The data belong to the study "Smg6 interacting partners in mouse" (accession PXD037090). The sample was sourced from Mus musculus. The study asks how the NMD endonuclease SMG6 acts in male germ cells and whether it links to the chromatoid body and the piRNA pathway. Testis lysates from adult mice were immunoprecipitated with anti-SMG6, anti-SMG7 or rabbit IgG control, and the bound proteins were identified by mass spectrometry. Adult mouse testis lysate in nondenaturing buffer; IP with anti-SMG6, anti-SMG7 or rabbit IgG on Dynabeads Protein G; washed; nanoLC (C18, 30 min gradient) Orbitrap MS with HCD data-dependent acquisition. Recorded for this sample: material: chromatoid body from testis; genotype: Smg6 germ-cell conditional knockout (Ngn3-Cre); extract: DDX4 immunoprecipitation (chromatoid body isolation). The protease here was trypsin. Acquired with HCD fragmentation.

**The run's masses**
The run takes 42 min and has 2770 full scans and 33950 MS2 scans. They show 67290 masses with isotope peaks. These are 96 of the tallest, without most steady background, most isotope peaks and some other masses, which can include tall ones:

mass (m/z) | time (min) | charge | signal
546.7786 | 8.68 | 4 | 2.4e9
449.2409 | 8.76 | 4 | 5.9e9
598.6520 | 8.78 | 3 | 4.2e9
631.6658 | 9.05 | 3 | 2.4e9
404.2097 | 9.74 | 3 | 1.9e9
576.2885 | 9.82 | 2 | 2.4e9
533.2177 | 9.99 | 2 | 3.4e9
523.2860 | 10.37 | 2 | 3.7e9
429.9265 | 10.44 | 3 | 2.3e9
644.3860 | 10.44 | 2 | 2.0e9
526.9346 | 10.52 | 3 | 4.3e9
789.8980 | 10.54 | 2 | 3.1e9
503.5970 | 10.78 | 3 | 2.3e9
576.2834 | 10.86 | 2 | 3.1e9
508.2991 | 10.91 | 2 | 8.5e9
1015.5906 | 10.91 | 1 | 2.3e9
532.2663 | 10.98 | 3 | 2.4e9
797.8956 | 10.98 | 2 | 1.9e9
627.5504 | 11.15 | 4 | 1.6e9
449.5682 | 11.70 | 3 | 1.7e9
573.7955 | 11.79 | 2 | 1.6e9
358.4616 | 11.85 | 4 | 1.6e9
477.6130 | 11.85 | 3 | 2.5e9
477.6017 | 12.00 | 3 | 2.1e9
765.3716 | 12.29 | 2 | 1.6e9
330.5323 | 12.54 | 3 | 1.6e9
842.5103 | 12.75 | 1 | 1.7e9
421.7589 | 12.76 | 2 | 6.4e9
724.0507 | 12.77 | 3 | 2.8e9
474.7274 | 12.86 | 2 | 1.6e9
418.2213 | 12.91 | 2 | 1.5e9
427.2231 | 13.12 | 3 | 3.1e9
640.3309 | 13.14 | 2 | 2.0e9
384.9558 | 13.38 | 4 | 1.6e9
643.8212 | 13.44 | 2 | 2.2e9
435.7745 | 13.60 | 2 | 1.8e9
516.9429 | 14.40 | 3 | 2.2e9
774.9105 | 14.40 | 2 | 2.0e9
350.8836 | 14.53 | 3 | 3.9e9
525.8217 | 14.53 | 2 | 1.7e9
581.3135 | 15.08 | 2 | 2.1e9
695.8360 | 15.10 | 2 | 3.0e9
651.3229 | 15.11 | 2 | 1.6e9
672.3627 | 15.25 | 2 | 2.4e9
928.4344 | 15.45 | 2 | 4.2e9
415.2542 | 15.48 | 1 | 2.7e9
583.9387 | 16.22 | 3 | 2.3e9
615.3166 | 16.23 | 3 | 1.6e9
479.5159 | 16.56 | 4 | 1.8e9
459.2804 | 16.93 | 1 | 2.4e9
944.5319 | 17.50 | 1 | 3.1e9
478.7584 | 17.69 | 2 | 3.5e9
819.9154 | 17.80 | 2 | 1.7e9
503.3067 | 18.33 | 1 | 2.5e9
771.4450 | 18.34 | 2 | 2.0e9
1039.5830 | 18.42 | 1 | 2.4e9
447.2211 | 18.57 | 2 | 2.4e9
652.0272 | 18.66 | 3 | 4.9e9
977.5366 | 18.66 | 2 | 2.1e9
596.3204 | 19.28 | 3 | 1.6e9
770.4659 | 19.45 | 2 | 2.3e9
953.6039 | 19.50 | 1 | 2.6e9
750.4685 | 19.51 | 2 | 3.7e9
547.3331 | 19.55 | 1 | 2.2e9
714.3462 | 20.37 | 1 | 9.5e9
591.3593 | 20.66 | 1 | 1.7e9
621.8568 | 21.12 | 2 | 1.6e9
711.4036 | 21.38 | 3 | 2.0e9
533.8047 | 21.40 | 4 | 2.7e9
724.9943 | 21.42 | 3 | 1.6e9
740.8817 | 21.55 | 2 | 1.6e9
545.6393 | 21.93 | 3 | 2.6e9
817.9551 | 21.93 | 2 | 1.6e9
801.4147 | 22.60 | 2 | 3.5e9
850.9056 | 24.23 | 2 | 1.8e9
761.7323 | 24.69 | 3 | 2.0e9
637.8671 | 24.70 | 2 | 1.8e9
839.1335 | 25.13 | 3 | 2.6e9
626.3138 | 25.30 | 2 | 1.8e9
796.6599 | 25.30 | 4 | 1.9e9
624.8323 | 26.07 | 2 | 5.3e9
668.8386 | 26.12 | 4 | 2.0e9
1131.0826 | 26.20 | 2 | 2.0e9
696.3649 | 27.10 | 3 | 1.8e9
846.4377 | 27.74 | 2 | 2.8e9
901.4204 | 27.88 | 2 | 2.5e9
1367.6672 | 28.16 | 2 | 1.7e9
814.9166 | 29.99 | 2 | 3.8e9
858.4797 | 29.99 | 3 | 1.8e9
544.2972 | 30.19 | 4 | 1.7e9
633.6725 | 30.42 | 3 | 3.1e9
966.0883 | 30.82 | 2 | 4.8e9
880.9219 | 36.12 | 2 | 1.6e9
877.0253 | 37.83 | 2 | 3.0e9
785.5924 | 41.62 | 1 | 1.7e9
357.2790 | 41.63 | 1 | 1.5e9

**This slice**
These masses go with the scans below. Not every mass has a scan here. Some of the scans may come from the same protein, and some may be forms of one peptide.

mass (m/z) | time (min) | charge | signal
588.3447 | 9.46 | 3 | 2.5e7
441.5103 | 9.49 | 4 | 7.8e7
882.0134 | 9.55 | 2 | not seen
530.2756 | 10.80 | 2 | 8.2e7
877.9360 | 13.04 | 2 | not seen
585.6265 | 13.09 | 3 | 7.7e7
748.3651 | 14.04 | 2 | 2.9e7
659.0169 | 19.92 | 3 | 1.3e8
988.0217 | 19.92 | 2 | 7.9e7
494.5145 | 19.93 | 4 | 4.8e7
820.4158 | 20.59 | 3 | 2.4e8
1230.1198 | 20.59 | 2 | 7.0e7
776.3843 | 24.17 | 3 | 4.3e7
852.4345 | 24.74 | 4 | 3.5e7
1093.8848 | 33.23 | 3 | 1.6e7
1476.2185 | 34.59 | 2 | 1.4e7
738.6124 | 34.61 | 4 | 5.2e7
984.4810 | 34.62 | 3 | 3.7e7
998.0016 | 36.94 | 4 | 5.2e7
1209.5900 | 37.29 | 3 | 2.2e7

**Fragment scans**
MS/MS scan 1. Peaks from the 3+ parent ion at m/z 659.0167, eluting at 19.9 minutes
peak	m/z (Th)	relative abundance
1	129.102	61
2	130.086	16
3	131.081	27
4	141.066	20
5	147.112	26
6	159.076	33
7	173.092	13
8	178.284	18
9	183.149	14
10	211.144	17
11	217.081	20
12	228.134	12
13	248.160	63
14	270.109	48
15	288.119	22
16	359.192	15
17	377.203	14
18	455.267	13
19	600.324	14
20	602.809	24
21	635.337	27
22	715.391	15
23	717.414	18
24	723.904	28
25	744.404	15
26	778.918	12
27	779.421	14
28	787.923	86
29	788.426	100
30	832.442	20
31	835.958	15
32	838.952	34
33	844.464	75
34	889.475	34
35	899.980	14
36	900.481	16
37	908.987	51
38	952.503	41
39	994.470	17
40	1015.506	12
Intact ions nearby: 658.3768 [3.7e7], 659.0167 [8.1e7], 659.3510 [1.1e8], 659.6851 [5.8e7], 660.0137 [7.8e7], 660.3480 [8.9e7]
Call: ASELSERLEKDLNIETK (confident)
Protein: Tudor domain-containing protein 6 (Tdrd6, P61407)
Peak annotations: y1 147.11 | y2 248.16 | y3 377.20 | y6 717.41 | y7 832.44 | y12^2 744.40 | y13^2 787.92 | y14^2 844.46 | y15^2 908.99 | y16^2 952.50 | y16^3 635.34 | b2 159.08 | b3 288.12 | b9 1015.51 | y1-H2O 129.10 | y1-NH3 130.09 | y3-H2O 359.19 | y13-H2O^2 778.92 | y14-NH3^2 835.96 | y15-H2O^2 899.98 | y15-NH3^2 900.48 | b2-H2O 141.07 | b3-H2O 270.11 | a2 131.08 | int. SE 217.08 | int. LN 228.13 | y13-H2O^2 M+1 779.42 | y13^2 M+1 788.43

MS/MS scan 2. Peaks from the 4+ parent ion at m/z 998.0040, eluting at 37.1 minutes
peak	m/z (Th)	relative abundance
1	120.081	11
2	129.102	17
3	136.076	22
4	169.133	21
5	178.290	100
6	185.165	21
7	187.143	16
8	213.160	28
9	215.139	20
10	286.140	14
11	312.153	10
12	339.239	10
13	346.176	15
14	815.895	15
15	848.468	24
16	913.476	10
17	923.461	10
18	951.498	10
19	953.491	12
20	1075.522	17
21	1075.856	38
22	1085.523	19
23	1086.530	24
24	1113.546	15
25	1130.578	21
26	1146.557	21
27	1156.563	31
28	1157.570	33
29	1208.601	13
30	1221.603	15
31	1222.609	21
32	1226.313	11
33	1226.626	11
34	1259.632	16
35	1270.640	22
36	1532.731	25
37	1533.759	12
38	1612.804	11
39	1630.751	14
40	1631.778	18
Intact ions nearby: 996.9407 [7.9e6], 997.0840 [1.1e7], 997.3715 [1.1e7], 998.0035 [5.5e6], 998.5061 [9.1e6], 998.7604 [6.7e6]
Call: LGPVDAVLPALC[Carbamidomethyl]LHC[Carbamidomethyl]SLWGLSVPVC[Carbamidomethyl]KEMVSYFSQR (possible)
Protein: Tudor domain-containing protein 6 (Tdrd6, P61407), if the peptide is right
Peak annotations: y13 1630.75 | y13^2 815.90 | y27^2 1612.80 | y27^3 1075.52 | b21^2 1130.58 | immonium F 120.08 | immonium Y 136.08 | y27^3 M+1 1075.86

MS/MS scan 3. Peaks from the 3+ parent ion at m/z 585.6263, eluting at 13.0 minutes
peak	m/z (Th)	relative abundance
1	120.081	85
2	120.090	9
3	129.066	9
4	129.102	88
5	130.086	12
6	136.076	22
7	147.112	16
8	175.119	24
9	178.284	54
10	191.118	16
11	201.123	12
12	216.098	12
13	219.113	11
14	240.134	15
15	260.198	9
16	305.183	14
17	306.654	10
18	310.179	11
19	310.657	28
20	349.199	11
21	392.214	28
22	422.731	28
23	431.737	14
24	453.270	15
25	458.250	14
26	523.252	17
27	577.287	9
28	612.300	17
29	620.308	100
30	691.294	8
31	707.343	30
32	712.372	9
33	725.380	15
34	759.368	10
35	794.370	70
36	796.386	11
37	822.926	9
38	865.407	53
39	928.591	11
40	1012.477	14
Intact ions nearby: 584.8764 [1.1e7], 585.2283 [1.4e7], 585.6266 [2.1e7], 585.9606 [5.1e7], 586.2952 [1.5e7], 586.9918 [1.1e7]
Call: EKKEDIFASSPMSGTK (confident)
Protein: Tudor domain-containing protein 6 (Tdrd6, P61407)
Peak annotations: y1 147.11 | y3 305.18 | y4 392.21 | y5 523.25 | y6 620.31 | y6^2 310.66 | y7 707.34 | y8 794.37 | y9 865.41 | y10 1012.48 | y1-H2O 129.10 | y1-NH3 130.09 | b2-H2O 240.13 | b5-H2O 612.30 | b5-H2O^2 306.65 | b6-H2O 725.38 | int. FA-CO 191.12 | int. FA 219.11 | immonium F 120.08

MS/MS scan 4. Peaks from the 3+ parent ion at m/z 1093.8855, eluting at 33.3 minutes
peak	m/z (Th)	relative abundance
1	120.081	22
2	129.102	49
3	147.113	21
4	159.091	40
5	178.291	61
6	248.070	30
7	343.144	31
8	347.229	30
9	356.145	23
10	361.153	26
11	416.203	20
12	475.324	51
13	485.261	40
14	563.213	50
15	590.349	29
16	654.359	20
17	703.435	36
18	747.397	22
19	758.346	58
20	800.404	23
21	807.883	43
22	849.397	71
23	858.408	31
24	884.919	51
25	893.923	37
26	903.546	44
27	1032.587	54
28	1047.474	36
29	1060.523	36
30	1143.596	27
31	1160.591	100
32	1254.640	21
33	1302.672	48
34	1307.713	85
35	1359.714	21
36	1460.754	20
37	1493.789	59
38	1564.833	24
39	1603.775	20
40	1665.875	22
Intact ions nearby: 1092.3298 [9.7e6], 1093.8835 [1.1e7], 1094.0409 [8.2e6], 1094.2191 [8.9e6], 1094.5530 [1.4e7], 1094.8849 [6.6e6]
Call: C[Carbamidomethyl]SLSDIPHHIPEEVTAWFQETVLDKSLK (confident)
Protein: Tudor domain-containing protein 6 (Tdrd6, P61407)
Peak annotations: y1 147.11 | y3 347.23 | y4 475.32 | y5 590.35 | y6 703.44 | y8 903.55 | y9 1032.59 | y11 1307.71 | y11^2 654.36 | y12 1493.79 | y12^2 747.40 | y13 1564.83 | y14 1665.88 | y22^2 1302.67 | b2 248.07 | b3 361.15 | b5 563.21 | b9 1047.47 | b13^2 758.35 | b14^2 807.88 | b15^2 858.41 | b16^2 893.92 | y1-H2O 129.10 | b3-H2O 343.14 | b15-H2O^2 849.40 | b16-H2O^2 884.92 | int. PEE 356.15 | int. IPHH 485.26 | immonium F 120.08 | immonium W 159.09

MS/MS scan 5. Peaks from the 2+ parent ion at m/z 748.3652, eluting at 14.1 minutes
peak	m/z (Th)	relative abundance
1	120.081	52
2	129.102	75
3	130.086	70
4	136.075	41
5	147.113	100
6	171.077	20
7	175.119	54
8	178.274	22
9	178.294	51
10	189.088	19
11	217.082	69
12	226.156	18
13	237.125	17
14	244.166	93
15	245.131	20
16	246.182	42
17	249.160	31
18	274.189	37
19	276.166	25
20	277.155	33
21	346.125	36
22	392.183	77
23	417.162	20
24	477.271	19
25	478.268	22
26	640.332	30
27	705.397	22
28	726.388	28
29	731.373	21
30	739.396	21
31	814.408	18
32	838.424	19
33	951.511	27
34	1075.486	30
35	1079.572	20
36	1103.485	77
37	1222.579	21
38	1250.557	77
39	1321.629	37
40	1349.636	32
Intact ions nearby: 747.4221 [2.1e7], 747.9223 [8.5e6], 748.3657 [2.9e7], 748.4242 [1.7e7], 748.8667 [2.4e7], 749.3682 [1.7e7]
Call: TDEAQIRC[Carbamidomethyl]EFVK (confident)
Protein: Tudor domain-containing protein 6 (Tdrd6, P61407)
Peak annotations: y1 147.11 | y2 246.18 | y6 838.42 | y7 951.51 | y8 1079.57 | y10^2 640.33 | b2 217.08 | b3 346.13 | b4 417.16 | b7 814.41 | b9 1103.49 | b10 1250.56 | b11 1349.64 | y1-H2O 129.10 | y1-NH3 130.09 | a2 189.09 | a9 1075.49 | a11 1321.63 | immonium F 120.08

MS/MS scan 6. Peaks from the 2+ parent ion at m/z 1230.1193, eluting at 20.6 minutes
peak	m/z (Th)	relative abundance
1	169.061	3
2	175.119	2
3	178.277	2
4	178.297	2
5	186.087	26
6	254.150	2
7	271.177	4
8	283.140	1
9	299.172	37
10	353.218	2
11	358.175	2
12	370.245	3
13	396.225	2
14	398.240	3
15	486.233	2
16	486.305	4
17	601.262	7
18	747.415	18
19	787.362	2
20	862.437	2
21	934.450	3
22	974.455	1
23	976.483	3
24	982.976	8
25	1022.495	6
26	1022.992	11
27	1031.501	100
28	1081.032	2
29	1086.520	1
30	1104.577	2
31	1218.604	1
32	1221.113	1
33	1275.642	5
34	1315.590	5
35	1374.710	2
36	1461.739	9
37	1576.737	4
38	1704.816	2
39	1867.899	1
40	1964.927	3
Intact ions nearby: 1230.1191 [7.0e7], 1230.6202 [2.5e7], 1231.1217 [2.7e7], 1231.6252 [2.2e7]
Call: ANLVPPYQDSVGNKNDGGFPLTR (confident)
Protein: Tudor domain-containing protein 6 (Tdrd6, P61407)
Peak annotations: y1 175.12 | y4 486.31 | y7 747.42 | y8 862.44 | y9 976.48 | y10 1104.58 | y12 1275.64 | y13 1374.71 | y14 1461.74 | y16 1704.82 | y17 1867.90 | y17^2 934.45 | y18 1964.93 | y18^2 982.98 | y19^2 1031.50 | y20^2 1081.03 | b2 186.09 | b3 299.17 | b4 398.24 | y18-NH3^2 974.46 | y19-H2O^2 1022.50 | y19-NH3^2 1022.99 | b2-NH3 169.06 | a3 271.18 | a4 370.25 | p-H2O^2 1221.11 | int. PPY 358.18 | int. PPYQ 486.23 | int. PPYQD 601.26

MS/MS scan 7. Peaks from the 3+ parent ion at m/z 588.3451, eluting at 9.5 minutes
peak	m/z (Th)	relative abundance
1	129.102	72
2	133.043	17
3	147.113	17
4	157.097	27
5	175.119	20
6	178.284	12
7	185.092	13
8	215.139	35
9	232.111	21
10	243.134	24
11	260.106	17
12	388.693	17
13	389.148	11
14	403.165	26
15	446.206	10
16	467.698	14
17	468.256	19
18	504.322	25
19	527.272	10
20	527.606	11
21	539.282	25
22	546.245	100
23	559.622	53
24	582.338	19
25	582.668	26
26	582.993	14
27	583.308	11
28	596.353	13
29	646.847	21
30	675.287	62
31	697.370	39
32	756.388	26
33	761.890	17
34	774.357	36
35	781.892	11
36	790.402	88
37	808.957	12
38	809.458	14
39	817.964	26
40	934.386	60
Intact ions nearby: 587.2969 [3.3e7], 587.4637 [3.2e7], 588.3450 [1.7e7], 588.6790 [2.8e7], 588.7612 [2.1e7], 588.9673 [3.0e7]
Call: KGSLASPDLGLKKPSHK (probable)
Protein: Tudor domain-containing protein 6 (Tdrd6, P61407)
Peak annotations: y1 147.11 | y4 468.26 | y5 596.35 | y9^2 504.32 | y16^2 817.96 | b8 756.39 | b16^2 808.96 | y1-H2O 129.10 | y16-NH3^2 809.46 | p-H2O^3 582.34 | p-NH3^3 582.67
Likely also present: LEC[Carbamidomethyl]VEPNC[Carbamidomethyl]R, 2+, precursor 588.76. Ions: y1 175.12 | b2 243.13 | b3 403.17 | y4 546.25 | y5 675.29 | y6 774.36 | y7 934.39

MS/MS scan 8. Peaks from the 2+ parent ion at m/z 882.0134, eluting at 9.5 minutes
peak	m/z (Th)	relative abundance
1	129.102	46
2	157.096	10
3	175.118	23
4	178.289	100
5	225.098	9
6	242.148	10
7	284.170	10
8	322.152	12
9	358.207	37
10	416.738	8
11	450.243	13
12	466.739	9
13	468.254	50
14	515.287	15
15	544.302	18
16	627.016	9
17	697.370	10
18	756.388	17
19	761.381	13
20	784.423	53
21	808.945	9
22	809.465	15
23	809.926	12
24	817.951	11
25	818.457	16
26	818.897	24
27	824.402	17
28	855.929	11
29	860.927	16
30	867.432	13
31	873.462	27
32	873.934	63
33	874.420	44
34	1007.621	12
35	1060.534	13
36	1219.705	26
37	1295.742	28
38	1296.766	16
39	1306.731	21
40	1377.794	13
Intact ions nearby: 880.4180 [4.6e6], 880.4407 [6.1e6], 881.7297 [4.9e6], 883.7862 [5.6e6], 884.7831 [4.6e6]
Same neutral mass as scan 7, in a different charge state and at about the same time. Shared peaks include scan 7's b8, b16^2, y4 and y16^2.
Call: KGSLASPDLGLKKPSHK (confident)
Protein: Tudor domain-containing protein 6 (Tdrd6, P61407)
Peak annotations: y2 284.17 | y4 468.25 | y9 1007.62 | y11 1219.71 | y12 1306.73 | y13 1377.79 | y16^2 817.95 | b6 544.30 | b8 756.39 | b13 1295.74 | b16^2 808.95 | y1-H2O 129.10 | y4-H2O 450.24 | y16-NH3^2 809.47 | y16^2 M+1 818.46

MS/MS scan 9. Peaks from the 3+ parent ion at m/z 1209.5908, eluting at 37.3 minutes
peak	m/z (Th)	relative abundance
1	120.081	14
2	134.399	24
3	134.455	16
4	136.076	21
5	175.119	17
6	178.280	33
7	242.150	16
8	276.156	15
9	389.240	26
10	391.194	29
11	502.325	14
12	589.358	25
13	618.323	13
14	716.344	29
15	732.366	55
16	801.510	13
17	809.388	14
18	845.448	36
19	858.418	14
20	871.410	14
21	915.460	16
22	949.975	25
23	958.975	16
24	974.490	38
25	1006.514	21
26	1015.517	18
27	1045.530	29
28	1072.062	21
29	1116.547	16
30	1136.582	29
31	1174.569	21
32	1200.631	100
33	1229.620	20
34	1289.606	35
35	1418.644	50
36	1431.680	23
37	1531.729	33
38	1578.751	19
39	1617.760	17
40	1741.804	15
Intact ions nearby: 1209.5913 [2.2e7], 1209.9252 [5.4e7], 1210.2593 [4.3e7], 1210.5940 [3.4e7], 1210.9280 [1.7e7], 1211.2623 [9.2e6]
Call: TSVYVSHINDLSDFYIQLIEDEAEINNLSER (confident)
Protein: Tudor domain-containing protein 6 (Tdrd6, P61407)
Peak annotations: y1 175.12 | y3 391.19 | y5 618.32 | y6 732.37 | y7 845.45 | y8 974.49 | y9 1045.53 | y10 1174.57 | y11 1289.61 | y12 1418.64 | y13 1531.73 | b11 1229.62 | b13 1431.68 | b13^2 716.34 | b14 1578.75 | b15 1741.80 | b15^2 871.41 | int. IQ 242.15 | immonium F 120.08 | immonium Y 136.08

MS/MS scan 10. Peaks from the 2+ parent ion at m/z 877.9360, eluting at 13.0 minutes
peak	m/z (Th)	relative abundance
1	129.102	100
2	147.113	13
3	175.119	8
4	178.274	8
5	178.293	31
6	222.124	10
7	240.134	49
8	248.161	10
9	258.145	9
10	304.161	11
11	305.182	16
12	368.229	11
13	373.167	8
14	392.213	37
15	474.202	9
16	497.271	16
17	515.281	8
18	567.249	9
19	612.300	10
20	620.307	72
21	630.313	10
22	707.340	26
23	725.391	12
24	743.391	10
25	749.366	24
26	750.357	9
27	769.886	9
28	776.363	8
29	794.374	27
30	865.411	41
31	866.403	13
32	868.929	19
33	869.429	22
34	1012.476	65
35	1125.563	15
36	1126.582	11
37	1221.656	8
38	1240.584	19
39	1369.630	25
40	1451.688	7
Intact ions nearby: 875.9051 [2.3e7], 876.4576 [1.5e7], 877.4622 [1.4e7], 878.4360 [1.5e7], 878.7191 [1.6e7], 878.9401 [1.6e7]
The same neutral mass as scan 3, in a different charge state and at about the same time. Shared peaks include that scan's y1, y3, y4, y6, y7, y8, y9 and y10.
Call: EKKEDIFASSPMSGTK (confident)
Protein: Tudor domain-containing protein 6 (Tdrd6, P61407)
Peak annotations: y1 147.11 | y2 248.16 | y3 305.18 | y4 392.21 | y6 620.31 | y7 707.34 | y8 794.37 | y9 865.41 | y10 1012.48 | y11 1125.56 | y12 1240.58 | y13 1369.63 | y14^2 749.37 | b2 258.15 | b4 515.28 | b5 630.31 | b6 743.39 | y1-H2O 129.10 | y8-H2O 776.36 | b2-H2O 240.13 | b3-H2O 368.23 | b4-H2O 497.27 | b5-H2O 612.30 | b6-H2O 725.39 | p-H2O^2 868.93 | p-NH3^2 869.43 | int. PMSGT 474.20

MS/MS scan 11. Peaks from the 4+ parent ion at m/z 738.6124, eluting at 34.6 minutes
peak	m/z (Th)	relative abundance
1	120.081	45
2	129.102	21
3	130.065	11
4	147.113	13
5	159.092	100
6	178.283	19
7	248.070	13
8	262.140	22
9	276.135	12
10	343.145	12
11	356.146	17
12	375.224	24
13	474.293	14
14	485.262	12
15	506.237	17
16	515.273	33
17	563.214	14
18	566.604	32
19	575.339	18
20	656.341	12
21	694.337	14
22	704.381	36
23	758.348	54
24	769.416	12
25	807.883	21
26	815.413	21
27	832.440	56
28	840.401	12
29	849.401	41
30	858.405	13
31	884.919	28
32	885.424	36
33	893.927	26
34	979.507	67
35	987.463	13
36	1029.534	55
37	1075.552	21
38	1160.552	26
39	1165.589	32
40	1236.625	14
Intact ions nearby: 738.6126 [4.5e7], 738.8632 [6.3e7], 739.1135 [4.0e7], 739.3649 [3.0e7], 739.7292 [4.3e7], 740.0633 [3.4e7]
Compared with scan 4, the neutral mass is about 328.21 Da lighter. Recurring here: that scan's b2, b5, b13^2, b14^2, b15^2, b16^2 and y1. Moved by the same mass: scan 4's y5 to 262.14 (y2 here), y6 to 375.22 (y3 here), y8 to 575.34 (y5 here), y9 to 704.38 (y6 here), y11 to 979.51 (y8 here).
Call: C[Carbamidomethyl]SLSDIPHHIPEEVTAWFQETVLDK (confident)
Protein: Tudor domain-containing protein 6 (Tdrd6, P61407)
Peak annotations: y1 147.11 | y2 262.14 | y3 375.22 | y4 474.29 | y5 575.34 | y6 704.38 | y7 832.44 | y8 979.51 | y9 1165.59 | y10 1236.63 | b2 248.07 | b5 563.21 | b10 1160.55 | b13^2 758.35 | b14^2 807.88 | b15^2 858.41 | b16^2 893.93 | y1-H2O 129.10 | y7-NH3 815.41 | b3-H2O 343.15 | b15-H2O^2 849.40 | b16-H2O^2 884.92 | int. FQ 276.14 | int. PEE 356.15 | int. IPHH 485.26 | int. TAWF 506.24 | immonium F 120.08 | immonium W 159.09 | b16-H2O^2 M+1 885.42

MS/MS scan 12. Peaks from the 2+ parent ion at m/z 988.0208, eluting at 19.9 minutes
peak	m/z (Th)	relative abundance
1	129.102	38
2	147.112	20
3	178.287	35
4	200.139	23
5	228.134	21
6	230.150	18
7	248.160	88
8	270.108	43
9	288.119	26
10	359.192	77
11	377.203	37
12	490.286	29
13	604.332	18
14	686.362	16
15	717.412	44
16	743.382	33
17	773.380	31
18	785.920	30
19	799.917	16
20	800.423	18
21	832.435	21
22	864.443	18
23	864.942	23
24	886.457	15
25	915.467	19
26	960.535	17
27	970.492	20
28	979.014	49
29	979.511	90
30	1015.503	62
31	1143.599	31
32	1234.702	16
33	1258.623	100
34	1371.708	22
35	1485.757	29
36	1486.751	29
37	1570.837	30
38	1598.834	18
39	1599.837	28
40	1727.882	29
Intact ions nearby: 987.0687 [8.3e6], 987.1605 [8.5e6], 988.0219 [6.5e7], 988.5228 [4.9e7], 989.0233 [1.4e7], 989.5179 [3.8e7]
Same neutral mass as scan 1, in a different charge state and at about the same time. Recurring here: scan 1's b3, b9, y1, y2, y3, y6 and y7.
Call: ASELSERLEKDLNIETK (confident)
Protein: Tudor domain-containing protein 6 (Tdrd6, P61407)
Peak annotations: y1 147.11 | y2 248.16 | y3 377.20 | y4 490.29 | y5 604.33 | y6 717.41 | y7 832.44 | y8 960.54 | b3 288.12 | b7 773.38 | b8 886.46 | b9 1015.50 | b10 1143.60 | b11 1258.62 | b12 1371.71 | b12^2 686.36 | b13 1485.76 | b13^2 743.38 | b14 1598.83 | b14^2 799.92 | b15 1727.88 | b15^2 864.44 | y1-H2O 129.10 | y2-H2O 230.15 | y3-H2O 359.19 | b3-H2O 270.11 | a14 1570.84 | p-H2O^2 979.01 | p-NH3^2 979.51 | int. LN-CO 200.14 | int. LN 228.13 | b14^2 M+1 800.42 | b15^2 M+1 864.94 | b13 M+1 1486.75 | b14 M+1 1599.84

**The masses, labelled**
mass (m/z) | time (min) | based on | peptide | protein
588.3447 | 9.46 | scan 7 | KGSLASPDLGLKKPSHK | Tdrd6
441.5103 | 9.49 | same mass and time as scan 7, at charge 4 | KGSLASPDLGLKKPSHK | Tdrd6
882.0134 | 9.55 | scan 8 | KGSLASPDLGLKKPSHK | Tdrd6
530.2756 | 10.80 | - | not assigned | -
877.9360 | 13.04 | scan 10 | EKKEDIFASSPMSGTK | Tdrd6
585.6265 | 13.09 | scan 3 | EKKEDIFASSPMSGTK | Tdrd6
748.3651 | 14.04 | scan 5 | TDEAQIRC[Carbamidomethyl]EFVK | Tdrd6
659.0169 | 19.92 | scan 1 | ASELSERLEKDLNIETK | Tdrd6
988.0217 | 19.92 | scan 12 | ASELSERLEKDLNIETK | Tdrd6
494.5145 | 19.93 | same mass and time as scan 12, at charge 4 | ASELSERLEKDLNIETK | Tdrd6
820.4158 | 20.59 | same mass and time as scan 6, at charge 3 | ANLVPPYQDSVGNKNDGGFPLTR | Tdrd6
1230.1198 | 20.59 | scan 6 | ANLVPPYQDSVGNKNDGGFPLTR | Tdrd6
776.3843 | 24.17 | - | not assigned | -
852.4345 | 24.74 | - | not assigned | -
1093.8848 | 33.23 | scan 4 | C[Carbamidomethyl]SLSDIPHHIPEEVTAWFQETVLDKSLK | Tdrd6
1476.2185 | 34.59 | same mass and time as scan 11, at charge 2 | C[Carbamidomethyl]SLSDIPHHIPEEVTAWFQETVLDK | Tdrd6
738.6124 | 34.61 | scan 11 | C[Carbamidomethyl]SLSDIPHHIPEEVTAWFQETVLDK | Tdrd6
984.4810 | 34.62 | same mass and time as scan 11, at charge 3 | C[Carbamidomethyl]SLSDIPHHIPEEVTAWFQETVLDK | Tdrd6
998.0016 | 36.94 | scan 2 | LGPVDAVLPALC[Carbamidomethyl]LHC[Carbamidomethyl]SLWGLSVPVC[Carbamidomethyl]KEMVSYFSQR (uncertain) | Tdrd6, if the peptide is right
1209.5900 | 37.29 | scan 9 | TSVYVSHINDLSDFYIQLIEDEAEINNLSER | Tdrd6

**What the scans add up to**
- Scans 1, 3, 4, 5, 6, 7, 8, 9, 10, 11 and 12: 8 peptides of Tudor domain-containing protein 6 (Tdrd6, P61407). These scans cover residues 1102-1129, 1239-1277, 1313-1343, 1445-1456, 1721-1737 and 1750-1766 of its 2134 residues. Scan 2 may belong here too.